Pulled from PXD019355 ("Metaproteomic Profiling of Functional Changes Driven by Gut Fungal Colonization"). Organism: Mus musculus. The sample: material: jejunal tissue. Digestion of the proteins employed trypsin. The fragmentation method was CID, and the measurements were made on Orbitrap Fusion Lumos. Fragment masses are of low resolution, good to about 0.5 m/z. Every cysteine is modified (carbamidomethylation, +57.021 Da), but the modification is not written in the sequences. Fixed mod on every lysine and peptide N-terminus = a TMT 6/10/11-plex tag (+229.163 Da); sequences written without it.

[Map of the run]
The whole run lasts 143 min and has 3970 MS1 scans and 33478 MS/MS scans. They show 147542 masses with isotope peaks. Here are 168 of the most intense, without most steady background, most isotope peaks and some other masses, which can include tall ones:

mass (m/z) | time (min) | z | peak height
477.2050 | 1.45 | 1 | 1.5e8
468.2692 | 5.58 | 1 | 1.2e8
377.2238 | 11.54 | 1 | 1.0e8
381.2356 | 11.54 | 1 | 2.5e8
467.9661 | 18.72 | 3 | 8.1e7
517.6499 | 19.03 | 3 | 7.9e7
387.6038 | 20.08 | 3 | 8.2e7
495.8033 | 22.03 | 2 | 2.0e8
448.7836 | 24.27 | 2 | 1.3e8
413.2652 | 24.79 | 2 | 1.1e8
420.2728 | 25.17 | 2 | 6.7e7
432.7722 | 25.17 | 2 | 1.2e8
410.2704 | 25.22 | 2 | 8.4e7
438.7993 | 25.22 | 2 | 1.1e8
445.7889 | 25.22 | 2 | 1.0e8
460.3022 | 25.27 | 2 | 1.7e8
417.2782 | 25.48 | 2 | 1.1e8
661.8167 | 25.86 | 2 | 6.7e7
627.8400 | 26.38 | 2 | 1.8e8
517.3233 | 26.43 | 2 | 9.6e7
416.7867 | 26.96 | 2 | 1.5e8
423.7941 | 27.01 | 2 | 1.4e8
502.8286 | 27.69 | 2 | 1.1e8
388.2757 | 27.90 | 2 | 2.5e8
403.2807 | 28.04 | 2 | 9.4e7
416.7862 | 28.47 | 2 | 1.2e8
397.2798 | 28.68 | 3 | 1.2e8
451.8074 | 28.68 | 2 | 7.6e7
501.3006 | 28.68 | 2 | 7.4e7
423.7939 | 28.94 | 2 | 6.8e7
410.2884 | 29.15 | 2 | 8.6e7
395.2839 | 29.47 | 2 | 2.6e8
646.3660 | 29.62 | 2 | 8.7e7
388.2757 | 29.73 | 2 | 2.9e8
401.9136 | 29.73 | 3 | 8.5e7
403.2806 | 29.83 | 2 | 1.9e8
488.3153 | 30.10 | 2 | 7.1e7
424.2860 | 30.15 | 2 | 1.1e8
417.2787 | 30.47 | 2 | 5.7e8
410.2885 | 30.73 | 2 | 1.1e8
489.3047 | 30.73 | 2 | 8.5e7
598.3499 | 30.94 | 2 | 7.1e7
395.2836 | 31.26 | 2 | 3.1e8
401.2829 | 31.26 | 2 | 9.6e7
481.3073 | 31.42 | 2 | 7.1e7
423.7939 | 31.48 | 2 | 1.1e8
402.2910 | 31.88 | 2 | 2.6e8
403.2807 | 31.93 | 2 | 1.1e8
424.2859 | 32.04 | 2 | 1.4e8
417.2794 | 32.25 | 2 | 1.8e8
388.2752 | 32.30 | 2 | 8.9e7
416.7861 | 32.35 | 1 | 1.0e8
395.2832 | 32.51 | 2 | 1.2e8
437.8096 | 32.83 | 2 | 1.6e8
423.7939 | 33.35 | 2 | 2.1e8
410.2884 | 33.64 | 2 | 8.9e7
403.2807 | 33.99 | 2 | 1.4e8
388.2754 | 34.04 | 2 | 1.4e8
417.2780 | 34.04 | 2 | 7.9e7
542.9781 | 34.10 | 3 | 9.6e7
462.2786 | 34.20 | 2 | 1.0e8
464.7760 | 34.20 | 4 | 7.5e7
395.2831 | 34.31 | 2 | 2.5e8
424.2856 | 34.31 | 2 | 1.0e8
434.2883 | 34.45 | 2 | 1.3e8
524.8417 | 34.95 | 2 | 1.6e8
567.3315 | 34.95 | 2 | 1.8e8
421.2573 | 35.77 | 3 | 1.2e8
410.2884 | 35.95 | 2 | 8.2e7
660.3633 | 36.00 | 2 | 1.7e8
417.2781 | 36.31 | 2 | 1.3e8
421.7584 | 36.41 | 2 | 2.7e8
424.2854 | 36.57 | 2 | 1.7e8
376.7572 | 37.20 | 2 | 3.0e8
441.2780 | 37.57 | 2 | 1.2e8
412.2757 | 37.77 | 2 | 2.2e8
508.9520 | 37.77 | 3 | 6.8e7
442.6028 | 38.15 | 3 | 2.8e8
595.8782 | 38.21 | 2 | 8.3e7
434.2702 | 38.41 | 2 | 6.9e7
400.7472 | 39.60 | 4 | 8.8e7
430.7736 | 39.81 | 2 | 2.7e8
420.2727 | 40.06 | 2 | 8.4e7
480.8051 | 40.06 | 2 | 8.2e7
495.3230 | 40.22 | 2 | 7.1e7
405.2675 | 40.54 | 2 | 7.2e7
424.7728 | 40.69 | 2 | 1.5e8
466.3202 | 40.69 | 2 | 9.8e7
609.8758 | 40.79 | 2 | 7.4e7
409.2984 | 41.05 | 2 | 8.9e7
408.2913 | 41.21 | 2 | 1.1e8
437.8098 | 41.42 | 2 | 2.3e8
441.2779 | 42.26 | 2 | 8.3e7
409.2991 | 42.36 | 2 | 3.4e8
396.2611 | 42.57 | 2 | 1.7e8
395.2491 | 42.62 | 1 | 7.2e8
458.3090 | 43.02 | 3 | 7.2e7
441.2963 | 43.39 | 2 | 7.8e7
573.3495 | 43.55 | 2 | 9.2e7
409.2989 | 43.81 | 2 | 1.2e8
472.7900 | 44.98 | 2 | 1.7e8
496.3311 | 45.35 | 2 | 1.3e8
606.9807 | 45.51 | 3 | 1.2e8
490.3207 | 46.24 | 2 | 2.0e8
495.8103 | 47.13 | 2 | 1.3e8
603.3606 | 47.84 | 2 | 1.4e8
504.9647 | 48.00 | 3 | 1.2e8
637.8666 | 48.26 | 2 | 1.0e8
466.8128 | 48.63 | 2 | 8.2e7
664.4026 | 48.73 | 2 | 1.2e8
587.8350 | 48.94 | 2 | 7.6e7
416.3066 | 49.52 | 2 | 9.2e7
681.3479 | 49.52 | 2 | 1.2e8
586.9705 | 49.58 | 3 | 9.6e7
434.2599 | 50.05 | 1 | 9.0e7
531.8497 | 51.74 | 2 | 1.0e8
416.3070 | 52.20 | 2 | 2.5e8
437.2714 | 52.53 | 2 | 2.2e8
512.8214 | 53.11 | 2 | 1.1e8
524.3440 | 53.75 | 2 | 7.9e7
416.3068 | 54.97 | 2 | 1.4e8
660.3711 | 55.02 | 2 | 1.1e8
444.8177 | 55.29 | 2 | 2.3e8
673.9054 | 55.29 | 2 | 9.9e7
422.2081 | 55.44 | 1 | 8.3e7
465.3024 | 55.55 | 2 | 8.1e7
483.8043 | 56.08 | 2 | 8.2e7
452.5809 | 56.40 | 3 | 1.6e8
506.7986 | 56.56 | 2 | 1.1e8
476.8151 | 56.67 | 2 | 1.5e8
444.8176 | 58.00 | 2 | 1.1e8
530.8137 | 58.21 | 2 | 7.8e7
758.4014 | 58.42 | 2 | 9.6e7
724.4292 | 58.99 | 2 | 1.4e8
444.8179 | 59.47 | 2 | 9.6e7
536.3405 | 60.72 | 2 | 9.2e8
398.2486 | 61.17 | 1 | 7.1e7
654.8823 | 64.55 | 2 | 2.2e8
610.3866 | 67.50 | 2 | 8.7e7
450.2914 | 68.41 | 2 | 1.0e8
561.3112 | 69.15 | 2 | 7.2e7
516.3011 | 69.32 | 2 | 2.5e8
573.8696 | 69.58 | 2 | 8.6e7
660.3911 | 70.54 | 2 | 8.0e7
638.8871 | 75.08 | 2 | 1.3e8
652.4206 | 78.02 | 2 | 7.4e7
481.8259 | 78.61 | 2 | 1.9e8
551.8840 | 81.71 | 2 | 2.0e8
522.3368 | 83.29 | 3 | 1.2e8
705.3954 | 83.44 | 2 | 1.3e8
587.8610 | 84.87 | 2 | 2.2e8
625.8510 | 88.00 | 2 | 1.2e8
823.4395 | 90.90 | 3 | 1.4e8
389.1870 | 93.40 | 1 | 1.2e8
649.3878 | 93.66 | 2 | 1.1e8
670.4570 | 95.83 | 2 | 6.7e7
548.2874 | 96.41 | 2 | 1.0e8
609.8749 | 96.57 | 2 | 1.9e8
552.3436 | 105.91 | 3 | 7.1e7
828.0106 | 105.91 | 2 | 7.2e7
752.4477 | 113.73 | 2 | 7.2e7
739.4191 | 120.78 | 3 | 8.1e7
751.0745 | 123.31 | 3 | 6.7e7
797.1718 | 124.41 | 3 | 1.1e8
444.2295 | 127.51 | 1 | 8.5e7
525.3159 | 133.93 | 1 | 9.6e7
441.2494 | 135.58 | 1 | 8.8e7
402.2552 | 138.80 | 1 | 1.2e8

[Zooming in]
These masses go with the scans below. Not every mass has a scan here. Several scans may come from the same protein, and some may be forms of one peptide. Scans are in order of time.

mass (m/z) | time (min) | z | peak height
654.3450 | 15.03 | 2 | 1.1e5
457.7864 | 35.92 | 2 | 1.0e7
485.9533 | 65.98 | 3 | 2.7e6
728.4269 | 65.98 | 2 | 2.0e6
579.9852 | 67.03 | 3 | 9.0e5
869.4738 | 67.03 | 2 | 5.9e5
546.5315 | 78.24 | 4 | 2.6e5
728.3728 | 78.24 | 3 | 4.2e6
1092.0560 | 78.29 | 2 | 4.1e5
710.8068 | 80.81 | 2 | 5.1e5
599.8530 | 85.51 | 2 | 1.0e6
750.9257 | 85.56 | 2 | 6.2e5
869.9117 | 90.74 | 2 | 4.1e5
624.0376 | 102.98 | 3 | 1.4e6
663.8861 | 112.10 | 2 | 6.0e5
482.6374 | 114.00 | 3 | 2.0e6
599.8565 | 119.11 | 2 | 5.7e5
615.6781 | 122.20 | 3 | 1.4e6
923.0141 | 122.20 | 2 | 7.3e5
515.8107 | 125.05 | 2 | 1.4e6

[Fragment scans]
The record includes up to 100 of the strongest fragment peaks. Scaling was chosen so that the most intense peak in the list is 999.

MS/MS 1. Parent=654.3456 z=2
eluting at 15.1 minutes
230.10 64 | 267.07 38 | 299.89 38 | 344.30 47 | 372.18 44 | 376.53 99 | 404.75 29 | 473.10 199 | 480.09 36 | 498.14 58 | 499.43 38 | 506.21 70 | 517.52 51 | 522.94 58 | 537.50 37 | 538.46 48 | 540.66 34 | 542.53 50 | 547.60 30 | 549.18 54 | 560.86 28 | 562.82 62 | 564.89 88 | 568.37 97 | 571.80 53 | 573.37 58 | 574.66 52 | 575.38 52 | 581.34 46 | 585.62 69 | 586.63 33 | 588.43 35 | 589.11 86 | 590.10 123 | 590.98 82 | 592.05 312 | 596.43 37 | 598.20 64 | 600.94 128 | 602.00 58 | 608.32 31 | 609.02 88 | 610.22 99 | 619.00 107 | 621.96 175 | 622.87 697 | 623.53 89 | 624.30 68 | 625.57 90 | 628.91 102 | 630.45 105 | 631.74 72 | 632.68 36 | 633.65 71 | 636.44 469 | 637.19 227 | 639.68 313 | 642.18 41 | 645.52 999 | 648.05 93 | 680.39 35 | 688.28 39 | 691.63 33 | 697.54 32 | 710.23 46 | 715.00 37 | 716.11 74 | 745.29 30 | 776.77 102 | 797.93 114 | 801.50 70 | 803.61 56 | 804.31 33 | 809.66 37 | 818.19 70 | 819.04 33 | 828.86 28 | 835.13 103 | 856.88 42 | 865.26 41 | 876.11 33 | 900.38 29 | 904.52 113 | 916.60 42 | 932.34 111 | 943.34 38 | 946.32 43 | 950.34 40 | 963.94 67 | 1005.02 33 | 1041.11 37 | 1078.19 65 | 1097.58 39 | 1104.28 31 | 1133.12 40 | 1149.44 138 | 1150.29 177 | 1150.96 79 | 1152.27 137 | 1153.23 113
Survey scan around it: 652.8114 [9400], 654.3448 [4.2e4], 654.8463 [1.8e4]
Proposed peptide: unidentified

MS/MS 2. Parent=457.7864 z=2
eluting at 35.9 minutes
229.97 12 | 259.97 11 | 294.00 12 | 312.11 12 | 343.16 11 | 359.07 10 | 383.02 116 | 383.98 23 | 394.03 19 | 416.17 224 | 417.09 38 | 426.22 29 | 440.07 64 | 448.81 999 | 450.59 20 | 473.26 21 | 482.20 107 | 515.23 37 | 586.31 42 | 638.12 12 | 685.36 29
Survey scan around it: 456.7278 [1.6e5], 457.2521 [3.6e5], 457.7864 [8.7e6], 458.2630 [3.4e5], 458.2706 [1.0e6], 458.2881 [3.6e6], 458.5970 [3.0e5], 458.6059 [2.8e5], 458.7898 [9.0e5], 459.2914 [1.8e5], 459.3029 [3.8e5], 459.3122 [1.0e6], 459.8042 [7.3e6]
Proposed peptide: unknown

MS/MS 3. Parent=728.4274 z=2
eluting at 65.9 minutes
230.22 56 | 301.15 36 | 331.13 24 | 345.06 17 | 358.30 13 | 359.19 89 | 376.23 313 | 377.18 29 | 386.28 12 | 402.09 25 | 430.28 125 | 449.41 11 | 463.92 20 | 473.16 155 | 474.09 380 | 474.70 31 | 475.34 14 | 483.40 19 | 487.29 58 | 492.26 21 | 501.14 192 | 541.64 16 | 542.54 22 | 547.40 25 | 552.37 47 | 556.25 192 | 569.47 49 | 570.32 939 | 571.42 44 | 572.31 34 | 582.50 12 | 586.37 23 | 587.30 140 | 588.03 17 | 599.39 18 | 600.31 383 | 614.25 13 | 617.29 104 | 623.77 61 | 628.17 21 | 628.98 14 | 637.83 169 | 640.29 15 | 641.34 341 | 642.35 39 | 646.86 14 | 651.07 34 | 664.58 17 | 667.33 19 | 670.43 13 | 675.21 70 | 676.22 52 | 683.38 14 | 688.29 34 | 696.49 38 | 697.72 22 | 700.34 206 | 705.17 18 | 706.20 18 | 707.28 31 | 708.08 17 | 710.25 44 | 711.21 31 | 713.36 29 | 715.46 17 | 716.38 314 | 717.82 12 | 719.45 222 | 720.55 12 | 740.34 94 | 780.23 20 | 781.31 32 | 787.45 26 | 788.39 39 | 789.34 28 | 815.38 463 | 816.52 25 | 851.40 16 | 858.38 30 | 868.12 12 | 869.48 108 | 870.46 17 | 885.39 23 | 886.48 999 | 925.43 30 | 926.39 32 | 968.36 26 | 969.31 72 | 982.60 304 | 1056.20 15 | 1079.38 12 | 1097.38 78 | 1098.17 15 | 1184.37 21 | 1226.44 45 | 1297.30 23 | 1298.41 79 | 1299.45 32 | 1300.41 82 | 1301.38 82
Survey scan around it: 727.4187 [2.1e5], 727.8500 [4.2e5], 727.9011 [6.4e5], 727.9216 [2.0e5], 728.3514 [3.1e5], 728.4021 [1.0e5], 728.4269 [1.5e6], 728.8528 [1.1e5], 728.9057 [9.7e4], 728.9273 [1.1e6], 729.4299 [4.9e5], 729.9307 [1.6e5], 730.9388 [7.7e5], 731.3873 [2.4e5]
Proposed peptide: EDIEVAPPK
Conf.: 99%
What each peak is: 376.23 = y1, 473.16 = y2, 570.32 = y3, 641.34 = y4, 740.34 = y5, 869.48 = y6, 982.60 = y7, 359.19 = b1, 474.09 = b2, 587.30 = b3, 716.38 = b4, 815.38 = b5, 886.48 = b6, 552.37 = y3-H2O, 331.13 = a1, 688.29 = a4, 858.38 = a6, 719.45 = precursor-H2O(2+), 377.18 = y1 M+1, 571.42 = y3 M+1, 642.35 = y4 M+1, 816.52 = b5 M+1, 870.46 = y6 M+1

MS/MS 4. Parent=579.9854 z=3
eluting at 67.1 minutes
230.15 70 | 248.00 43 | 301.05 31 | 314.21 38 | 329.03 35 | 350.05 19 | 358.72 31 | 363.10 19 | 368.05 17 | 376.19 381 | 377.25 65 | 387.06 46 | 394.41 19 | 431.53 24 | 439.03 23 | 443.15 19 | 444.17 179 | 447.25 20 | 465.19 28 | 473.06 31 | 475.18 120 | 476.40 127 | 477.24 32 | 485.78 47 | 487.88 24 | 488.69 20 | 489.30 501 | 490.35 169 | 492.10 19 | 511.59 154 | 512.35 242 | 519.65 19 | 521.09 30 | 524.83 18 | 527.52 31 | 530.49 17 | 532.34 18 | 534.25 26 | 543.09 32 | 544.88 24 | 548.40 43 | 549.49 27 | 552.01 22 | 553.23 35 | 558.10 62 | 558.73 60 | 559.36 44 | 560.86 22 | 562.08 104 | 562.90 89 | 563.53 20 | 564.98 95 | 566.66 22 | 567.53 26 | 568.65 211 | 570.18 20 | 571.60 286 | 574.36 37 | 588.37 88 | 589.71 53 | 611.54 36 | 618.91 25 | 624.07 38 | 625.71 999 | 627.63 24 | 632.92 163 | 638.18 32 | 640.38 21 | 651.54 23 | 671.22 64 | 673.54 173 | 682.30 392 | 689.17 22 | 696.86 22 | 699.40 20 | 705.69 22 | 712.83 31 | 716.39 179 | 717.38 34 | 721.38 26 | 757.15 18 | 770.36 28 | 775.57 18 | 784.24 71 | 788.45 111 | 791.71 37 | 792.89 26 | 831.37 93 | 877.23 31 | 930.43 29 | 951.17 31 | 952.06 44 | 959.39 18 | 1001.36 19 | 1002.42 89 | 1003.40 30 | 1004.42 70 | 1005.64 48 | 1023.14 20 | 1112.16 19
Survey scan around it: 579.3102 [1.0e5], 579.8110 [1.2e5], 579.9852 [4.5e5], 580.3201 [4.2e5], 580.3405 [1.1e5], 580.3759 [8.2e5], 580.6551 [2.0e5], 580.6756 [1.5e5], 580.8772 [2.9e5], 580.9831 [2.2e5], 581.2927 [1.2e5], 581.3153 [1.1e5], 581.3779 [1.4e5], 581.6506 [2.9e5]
Proposed peptide: EDGQEYAQVIK
Conf.: 99%
What each peak is: 376.19 = y1, 489.30 = y2, 588.37 = y3, 716.39 = y4, 632.92 = y9(2+), 788.45 = b5, 476.40 = b6(2+), 511.59 = b7(2+), 625.71 = b9(2+), 682.30 = b10(2+), 699.40 = y4-NH3, 1004.42 = b7-H2O, 377.25 = y1 M+1, 490.35 = y2 M+1, 717.38 = y4 M+1

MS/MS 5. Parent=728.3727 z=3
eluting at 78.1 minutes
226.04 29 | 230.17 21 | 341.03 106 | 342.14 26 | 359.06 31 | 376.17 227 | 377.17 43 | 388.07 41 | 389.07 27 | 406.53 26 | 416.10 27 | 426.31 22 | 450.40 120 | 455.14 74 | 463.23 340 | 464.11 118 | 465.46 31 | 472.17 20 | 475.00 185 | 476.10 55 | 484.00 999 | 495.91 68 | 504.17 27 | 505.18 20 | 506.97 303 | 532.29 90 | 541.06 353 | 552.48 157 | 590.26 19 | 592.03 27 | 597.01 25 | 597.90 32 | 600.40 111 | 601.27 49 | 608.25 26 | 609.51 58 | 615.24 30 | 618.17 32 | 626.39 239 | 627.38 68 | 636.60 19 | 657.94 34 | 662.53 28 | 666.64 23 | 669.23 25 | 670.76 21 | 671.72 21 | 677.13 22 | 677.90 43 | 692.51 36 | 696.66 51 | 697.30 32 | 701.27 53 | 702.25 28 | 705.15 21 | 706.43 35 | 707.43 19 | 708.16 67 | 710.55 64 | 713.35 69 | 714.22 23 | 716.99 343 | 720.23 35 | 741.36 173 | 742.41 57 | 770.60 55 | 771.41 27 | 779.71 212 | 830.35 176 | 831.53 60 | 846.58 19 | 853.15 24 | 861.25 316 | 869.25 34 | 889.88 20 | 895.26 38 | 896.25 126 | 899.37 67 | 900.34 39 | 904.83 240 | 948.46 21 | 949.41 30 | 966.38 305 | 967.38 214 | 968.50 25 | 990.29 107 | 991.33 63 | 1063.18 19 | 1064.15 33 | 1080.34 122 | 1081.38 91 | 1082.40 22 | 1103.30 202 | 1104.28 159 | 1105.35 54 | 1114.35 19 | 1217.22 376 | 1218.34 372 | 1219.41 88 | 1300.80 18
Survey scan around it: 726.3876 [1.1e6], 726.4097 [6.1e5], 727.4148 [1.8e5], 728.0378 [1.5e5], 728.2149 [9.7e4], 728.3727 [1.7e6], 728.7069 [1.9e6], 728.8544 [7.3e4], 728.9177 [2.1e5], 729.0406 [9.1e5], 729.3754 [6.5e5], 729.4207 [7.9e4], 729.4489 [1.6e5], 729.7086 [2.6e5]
Proposed peptide: ELGATECINPQDYSK
Conf.: 99%
What each peak is: 376.17 = y1, 463.23 = y2, 626.39 = y3, 741.36 = y4, 869.25 = y5, 966.38 = y6, 484.00 = y6(2+), 1080.34 = y7, 541.06 = y7(2+), 472.17 = b2, 701.27 = b5, 830.35 = b6, 990.29 = b7, 1103.30 = b8, 552.48 = b8(2+), 779.71 = b12(2+), 861.25 = b13(2+), 608.25 = y3-H2O, 948.46 = y6-H2O, 949.41 = y6-NH3, 600.40 = b4 or b9-H2O(2+), 377.17 = y1 M+1, 464.11 = y2 M+1, 627.38 = y3 M+1, 702.25 = b5 M+1, 742.41 = y4 M+1, 831.53 = b6 M+1, 967.38 = y6 M+1, 991.33 = b7 M+1, 1081.38 = y7 M+1, 1104.28 = b8 M+1

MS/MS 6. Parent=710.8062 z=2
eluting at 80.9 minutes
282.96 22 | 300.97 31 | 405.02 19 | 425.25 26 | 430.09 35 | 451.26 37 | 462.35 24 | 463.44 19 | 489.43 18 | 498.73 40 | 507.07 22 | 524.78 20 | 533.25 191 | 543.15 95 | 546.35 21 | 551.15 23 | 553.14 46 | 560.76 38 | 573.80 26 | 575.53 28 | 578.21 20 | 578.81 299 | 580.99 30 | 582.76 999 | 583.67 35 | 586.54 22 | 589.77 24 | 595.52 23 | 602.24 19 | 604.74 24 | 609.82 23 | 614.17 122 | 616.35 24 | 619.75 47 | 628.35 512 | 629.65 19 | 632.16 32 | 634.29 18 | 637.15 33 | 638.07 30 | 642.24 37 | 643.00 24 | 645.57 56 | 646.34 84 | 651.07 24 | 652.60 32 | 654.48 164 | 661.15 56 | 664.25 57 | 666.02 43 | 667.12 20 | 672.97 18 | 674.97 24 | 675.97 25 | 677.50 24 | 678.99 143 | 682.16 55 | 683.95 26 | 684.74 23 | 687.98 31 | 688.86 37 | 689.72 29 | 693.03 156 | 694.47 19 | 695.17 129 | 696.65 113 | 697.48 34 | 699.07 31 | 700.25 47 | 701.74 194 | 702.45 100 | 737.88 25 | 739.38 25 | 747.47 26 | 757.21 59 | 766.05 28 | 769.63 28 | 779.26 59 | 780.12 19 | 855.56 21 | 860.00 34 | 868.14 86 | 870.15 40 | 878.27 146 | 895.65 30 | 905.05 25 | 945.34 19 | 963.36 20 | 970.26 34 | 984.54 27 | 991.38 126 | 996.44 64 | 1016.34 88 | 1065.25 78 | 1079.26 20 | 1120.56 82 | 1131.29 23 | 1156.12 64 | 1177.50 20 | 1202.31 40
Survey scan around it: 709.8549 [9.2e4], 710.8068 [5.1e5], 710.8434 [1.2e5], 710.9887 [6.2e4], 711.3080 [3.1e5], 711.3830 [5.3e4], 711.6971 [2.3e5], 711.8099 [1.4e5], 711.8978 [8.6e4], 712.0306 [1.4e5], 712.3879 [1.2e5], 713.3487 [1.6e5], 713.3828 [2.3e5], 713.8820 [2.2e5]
Proposed peptide: CYEGEQCVF
Conf.: 65%
Next best: other [35%]
What each peak is: 868.14 = y7 or b5, 701.74 = precursor-H2O(2+), 702.45 = precursor-NH3(2+)

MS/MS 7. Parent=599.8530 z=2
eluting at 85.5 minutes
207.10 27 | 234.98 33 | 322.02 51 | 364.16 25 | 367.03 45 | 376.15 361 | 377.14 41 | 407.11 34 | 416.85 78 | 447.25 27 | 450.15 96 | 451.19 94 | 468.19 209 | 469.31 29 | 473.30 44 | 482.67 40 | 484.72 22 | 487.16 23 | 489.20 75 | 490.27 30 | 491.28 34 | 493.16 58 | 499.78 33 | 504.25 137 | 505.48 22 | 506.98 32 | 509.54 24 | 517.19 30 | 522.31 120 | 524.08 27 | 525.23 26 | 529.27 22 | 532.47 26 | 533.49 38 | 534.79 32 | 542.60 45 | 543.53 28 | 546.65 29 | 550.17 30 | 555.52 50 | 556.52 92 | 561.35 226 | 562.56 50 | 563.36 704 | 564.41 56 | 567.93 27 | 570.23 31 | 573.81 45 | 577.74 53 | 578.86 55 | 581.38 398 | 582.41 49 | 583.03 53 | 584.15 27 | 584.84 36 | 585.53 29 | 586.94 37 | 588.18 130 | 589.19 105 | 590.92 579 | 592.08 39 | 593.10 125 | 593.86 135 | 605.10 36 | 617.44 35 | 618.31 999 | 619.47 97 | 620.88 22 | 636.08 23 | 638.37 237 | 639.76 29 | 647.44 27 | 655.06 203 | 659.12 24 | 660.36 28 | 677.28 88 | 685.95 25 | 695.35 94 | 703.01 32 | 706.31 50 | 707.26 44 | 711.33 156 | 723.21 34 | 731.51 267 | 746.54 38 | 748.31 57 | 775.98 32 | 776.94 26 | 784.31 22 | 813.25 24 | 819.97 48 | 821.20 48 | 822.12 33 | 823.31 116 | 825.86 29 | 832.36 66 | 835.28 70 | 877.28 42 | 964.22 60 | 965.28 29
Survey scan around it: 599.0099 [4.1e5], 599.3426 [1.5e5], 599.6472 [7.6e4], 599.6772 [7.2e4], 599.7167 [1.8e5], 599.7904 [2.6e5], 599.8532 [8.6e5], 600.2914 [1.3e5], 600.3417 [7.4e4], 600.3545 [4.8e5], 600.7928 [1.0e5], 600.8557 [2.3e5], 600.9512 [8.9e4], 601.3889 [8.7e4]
Proposed peptide: FGFGGQK
Conf.: 95%
What each peak is: 376.15 = y1, 504.25 = y2, 561.35 = y3, 618.31 = y4, 581.38 = b3, 638.37 = b4, 695.35 = b5, 823.31 = b6, 563.36 = b3-H2O, 677.28 = b5-H2O, 590.92 = precursor-H2O(2+), 564.41 = b3-H2O M+1, 582.41 = b3 M+1, 619.47 = y4 M+1

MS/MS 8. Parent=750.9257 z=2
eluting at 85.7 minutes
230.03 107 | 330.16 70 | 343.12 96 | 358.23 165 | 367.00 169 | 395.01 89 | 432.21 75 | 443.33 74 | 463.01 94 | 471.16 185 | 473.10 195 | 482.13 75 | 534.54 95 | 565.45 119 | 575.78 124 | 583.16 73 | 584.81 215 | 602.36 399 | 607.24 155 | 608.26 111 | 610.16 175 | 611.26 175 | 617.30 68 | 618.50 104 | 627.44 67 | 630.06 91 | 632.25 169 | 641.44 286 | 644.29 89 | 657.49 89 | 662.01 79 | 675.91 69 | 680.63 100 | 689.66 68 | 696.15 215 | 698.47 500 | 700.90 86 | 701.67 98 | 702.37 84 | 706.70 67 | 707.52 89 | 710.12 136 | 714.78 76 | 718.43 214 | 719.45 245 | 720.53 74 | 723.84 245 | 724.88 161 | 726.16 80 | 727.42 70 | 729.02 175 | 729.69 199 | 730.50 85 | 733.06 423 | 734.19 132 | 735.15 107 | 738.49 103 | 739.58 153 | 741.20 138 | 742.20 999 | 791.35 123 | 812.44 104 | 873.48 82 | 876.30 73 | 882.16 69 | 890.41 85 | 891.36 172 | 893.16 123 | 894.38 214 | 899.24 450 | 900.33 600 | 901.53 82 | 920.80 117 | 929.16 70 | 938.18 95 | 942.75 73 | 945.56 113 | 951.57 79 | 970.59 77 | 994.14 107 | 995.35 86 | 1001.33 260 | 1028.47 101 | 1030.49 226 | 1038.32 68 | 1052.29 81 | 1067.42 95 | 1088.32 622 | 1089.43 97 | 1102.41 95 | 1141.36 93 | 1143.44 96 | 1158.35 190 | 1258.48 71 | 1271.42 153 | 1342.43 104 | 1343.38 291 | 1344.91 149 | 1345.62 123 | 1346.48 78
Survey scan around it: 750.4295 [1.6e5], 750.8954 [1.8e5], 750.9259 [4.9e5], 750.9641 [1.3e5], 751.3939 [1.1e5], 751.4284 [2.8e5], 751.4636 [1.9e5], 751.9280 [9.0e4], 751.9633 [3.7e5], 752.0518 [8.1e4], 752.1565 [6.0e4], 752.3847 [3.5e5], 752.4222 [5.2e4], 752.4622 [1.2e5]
Proposed peptide: GAIMPISELQGR
Conf.: 98%
What each peak is: 473.10 = y4, 899.24 = y8, 1030.49 = y9, 1143.44 = y10, 358.23 = b2, 471.16 = b3, 812.44 = b6, 1028.47 = b8, 1141.36 = b9, 343.12 = y3-NH3, 330.16 = a2, 443.33 = a3, 602.36 = b4 or y5, 742.20 = precursor-H2O(2+)

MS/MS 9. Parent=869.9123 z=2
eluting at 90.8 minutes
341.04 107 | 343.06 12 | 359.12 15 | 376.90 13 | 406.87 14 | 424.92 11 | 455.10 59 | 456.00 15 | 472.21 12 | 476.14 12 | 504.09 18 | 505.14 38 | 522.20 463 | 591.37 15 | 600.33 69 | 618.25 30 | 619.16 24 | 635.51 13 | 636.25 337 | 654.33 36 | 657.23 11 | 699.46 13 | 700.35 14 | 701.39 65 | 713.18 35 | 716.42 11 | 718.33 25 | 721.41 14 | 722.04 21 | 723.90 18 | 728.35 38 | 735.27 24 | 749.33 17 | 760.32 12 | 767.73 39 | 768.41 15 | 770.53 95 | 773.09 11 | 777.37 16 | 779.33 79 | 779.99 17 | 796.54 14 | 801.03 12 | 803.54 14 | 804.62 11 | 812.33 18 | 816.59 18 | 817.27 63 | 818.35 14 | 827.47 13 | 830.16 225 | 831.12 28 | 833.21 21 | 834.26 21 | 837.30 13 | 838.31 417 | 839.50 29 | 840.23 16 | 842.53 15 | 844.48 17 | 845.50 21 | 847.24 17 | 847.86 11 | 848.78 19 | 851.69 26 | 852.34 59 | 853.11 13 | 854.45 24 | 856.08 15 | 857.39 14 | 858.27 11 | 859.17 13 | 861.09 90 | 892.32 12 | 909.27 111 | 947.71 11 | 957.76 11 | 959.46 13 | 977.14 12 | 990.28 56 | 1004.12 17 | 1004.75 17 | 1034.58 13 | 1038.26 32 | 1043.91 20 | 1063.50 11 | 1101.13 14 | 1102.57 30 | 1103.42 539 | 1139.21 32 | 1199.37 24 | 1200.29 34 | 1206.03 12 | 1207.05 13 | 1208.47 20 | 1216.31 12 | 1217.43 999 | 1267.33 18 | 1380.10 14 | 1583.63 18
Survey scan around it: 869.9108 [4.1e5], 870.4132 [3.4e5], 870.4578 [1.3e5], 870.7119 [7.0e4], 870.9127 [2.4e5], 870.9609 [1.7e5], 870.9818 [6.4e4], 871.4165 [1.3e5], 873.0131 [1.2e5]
Compared with scan 5, this peptide measures about 444.29 Da lighter. Recurring here: scan 5's b5, b6, b7 and b8. Shifted by that mass: scan 5's y6 to 522.20 (y4 here), y7 to 636.25 (y5 here).
Proposed peptide: ELGATECINPQDY
Conf.: 99%
What each peak is: 522.20 = y4, 636.25 = y5, 909.27 = y7, 1038.26 = y8, 1139.21 = y9, 600.33 = b4, 701.39 = b5, 830.16 = b6, 990.28 = b7, 1103.42 = b8, 1217.43 = b9, 505.14 = y4-NH3, 618.25 = y5-H2O, 1199.37 = b9-H2O, 861.09 = precursor-H2O(2+), 831.12 = b6 M+1

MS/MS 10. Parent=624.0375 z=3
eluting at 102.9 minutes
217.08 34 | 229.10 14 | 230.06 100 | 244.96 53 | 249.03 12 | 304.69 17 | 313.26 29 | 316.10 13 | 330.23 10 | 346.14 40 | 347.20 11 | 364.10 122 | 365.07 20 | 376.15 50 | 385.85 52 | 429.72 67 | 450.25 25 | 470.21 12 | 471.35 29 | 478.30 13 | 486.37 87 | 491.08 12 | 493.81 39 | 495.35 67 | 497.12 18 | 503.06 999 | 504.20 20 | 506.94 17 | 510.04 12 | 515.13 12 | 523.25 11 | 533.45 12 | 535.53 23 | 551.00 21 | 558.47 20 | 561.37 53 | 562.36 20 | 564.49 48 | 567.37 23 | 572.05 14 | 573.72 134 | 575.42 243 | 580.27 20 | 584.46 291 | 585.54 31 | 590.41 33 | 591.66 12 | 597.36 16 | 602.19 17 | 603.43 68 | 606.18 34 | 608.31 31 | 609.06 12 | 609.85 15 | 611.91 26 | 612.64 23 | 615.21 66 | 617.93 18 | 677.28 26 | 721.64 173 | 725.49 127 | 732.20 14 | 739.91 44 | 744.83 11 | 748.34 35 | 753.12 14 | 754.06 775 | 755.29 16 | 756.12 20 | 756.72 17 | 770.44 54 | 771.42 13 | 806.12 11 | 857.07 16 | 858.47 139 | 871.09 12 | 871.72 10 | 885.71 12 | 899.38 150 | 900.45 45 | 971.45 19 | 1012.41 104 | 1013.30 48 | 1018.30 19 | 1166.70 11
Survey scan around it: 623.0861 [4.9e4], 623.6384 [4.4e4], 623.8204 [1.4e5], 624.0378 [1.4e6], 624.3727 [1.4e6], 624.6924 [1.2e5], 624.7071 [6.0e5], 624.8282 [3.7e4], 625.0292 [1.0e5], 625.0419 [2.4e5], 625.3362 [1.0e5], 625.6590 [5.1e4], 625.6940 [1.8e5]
Proposed peptide: AAVLWELHKPFT
Conf.: 99%
What each peak is: 364.10 = y3, 721.64 = y4, 858.47 = y5, 486.37 = y6(2+), 551.00 = y7(2+), 471.35 = b3, 584.46 = b4, 770.44 = b5, 899.38 = b6, 450.25 = b6(2+), 1012.41 = b7, 575.42 = b8(2+), 754.06 = b9(2+), 503.06 = b9(3+), 346.14 = y3-H2O, 365.07 = y3 M+1, 585.54 = b4 M+1, 771.42 = b5 M+1, 900.45 = b6 M+1, 1013.30 = b7 M+1

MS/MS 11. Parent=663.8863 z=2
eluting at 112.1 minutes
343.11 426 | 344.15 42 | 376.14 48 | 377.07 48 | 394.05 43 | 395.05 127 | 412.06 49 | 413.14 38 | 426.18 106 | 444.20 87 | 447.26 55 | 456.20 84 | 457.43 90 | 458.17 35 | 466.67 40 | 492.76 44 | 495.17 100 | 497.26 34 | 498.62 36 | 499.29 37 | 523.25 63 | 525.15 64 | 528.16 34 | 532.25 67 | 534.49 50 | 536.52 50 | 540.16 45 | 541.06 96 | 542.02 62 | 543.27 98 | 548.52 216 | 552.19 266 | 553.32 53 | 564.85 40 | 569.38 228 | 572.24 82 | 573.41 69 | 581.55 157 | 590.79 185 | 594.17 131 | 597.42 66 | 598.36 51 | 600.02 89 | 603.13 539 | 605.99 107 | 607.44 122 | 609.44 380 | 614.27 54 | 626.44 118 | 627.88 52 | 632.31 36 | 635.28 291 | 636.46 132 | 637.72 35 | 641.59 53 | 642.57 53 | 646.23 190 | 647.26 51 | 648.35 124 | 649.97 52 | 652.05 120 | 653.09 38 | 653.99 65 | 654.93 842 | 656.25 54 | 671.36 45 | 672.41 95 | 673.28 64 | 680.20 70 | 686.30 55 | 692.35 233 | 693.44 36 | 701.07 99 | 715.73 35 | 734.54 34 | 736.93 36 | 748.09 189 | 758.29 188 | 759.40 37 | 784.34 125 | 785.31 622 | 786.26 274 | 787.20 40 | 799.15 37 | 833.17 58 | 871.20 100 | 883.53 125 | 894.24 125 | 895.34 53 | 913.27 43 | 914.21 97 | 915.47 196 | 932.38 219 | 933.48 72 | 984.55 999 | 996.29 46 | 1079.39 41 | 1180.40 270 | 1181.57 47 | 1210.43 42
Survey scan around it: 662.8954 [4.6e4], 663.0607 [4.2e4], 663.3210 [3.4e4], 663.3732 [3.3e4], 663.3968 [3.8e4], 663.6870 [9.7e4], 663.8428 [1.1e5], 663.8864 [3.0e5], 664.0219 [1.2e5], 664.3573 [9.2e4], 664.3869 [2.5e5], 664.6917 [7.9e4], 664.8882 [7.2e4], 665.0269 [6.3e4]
Proposed peptide: LLLGPCTPVQ
Conf.: 98%
What each peak is: 343.11 = y3, 444.20 = y4, 758.29 = y7, 456.20 = b2, 569.38 = b3, 626.44 = b4, 883.53 = b6, 426.18 = y4-H2O, 984.55 = y9 or b7, 654.93 = precursor-H2O(2+), 759.40 = y7 M+1

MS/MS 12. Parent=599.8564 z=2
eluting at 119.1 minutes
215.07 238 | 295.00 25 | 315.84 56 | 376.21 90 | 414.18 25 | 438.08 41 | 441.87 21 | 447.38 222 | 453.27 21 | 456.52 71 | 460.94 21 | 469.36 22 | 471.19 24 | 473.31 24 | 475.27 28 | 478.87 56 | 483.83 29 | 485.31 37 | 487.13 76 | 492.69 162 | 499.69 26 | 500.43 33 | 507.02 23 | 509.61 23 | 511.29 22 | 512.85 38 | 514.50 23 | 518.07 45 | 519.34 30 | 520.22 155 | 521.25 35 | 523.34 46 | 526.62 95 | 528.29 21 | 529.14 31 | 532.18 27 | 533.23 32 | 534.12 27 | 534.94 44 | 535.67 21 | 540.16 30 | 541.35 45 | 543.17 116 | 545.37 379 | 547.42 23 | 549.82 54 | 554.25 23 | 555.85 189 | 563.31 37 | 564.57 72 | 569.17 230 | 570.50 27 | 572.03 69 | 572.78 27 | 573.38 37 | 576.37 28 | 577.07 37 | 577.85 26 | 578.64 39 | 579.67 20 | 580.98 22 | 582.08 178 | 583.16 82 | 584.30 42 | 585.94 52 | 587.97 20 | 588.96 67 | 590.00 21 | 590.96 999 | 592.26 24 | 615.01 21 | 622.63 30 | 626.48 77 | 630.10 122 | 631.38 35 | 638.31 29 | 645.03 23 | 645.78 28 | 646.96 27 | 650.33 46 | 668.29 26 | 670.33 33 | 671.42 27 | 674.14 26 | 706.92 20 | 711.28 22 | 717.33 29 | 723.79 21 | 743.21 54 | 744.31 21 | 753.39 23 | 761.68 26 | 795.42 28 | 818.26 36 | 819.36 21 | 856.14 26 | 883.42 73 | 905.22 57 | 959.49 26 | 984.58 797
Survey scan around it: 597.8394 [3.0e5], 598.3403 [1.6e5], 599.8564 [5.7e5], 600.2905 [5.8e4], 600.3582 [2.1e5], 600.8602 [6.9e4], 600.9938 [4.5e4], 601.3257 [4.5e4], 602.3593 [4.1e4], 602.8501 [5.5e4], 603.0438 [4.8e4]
Compared with scan 11, the neutral mass is about 128.06 Da lighter. Recurring here: scan 11's b3, b4 and b6. Shifted by that mass: that scan's y3 to 215.07 (y2 here), y7 to 630.10 (y6 here).
Proposed peptide: LLLGPCTPV
Conf.: 99%
What each peak is: 215.07 = y2, 630.10 = y6, 743.21 = y7, 569.17 = b3, 626.48 = b4, 883.42 = b6, 984.58 = b7, 541.35 = a3, 590.96 = precursor-H2O(2+), 744.31 = y7 M+1

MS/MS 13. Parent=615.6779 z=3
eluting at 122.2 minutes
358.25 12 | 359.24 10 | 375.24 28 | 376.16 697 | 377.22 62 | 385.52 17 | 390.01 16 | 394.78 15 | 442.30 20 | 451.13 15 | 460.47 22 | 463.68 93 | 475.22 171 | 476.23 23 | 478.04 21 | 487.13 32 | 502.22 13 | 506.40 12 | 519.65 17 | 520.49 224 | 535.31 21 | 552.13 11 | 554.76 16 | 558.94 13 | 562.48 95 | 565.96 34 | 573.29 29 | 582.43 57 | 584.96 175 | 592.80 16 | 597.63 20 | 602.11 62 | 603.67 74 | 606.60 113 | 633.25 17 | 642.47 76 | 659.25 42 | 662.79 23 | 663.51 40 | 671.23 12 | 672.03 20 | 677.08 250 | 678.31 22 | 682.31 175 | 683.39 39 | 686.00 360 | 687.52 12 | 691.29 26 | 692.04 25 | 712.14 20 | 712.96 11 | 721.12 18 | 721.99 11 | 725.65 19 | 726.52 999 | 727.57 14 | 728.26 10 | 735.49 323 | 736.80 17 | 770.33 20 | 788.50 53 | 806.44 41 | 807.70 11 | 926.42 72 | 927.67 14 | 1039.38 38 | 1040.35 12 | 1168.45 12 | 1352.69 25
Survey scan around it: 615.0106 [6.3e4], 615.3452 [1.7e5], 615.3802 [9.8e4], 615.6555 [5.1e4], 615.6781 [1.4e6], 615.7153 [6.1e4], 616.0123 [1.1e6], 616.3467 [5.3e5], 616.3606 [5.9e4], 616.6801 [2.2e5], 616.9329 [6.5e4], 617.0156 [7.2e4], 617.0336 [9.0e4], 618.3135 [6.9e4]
Proposed peptide: SFAFPFLEDSVK
Conf.: 99%
What each peak is: 376.16 = y1, 475.22 = y2, 562.48 = y3, 806.44 = y5, 460.47 = y6(2+), 582.43 = y8(2+), 691.29 = y10(2+), 535.31 = b3, 682.31 = b4, 926.42 = b6, 463.68 = b6(2+), 1039.38 = b7, 520.49 = b7(2+), 584.96 = b8(2+), 642.47 = b9(2+), 686.00 = b10(2+), 735.49 = b11(2+), 659.25 = y4-H2O, 573.29 = y8-H2O(2+), 726.52 = b11-H2O(2+), 677.08 = y4 or b10-H2O(2+), 377.22 = y1 M+1, 476.23 = y2 M+1, 683.39 = b4 M+1, 1040.35 = b7 M+1

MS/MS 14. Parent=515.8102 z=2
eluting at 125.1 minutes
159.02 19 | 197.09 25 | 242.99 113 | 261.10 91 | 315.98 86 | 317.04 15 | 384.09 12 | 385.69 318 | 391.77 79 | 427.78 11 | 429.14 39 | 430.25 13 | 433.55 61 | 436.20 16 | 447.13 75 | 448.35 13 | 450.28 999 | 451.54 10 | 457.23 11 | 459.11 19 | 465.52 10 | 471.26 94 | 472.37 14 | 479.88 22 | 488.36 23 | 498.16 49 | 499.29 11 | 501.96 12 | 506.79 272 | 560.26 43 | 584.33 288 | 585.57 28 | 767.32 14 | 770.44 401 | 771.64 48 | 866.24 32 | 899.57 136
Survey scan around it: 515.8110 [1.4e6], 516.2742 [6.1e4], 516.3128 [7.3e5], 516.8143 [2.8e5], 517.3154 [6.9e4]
Relative to scan 10, this peptide measures about 839.48 Da lighter. Shared peaks include that scan's b3, b4, b5 and b6.
Proposed peptide: AAVLWEL
Conf.: 98%
What each peak is: 261.10 = y2, 447.13 = y3, 560.26 = y4, 471.26 = b3, 584.33 = b4, 770.44 = b5, 899.57 = b6, 242.99 = y2-H2O, 429.14 = y3-H2O, 506.79 = precursor-H2O(2+), 159.02 = immonium W, 430.25 = y3-H2O M+1, 472.37 = b3 M+1

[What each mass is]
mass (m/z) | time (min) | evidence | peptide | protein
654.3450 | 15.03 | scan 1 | not assigned | -
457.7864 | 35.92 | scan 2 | not assigned | -
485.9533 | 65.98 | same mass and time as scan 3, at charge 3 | EDIEVAPPK | Adh1
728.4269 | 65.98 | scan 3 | EDIEVAPPK | Adh1
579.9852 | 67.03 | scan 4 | EDGQEYAQVIK | Eif1ax (or a close relative)
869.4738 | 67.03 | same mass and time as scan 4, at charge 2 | EDGQEYAQVIK | Eif1ax (or a close relative)
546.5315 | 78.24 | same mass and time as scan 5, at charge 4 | ELGATECINPQDYSK | Adh1
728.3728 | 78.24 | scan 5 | ELGATECINPQDYSK | Adh1
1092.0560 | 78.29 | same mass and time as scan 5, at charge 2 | ELGATECINPQDYSK | Adh1
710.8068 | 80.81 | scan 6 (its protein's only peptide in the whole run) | CYEGEQCVF (uncertain) | Lypd8, if the peptide is right (rests on one peptide)
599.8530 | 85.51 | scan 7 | FGFGGQK | Khsrp
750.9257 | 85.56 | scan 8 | GAIMPISELQGR | Fmo5
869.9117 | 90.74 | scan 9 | ELGATECINPQDY | Adh1
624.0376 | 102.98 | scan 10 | AAVLWELHKPFT | Adh1
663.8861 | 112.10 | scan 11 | LLLGPCTPVQ | Fmo5
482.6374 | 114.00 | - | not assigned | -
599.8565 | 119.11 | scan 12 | LLLGPCTPV | Fmo5
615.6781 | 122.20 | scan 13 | SFAFPFLEDSVK | Fmo5
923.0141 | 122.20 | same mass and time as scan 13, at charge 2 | SFAFPFLEDSVK | Fmo5
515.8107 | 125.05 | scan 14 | AAVLWEL | Adh1

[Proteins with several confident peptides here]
- Scans 3, 5, 9, 10 and 14: 5 peptides of Alcohol dehydrogenase 1 (Adh1, P00329). These scans cover residues 12-23, 25-33 and 235-249 of its 375 residues.
- Scans 8, 11, 12 and 13: 4 peptides of Flavin-containing monooxygenase 5 (Fmo5, P97872). These scans cover residues 333-344, 376-387 and 463-472 of its 533 residues.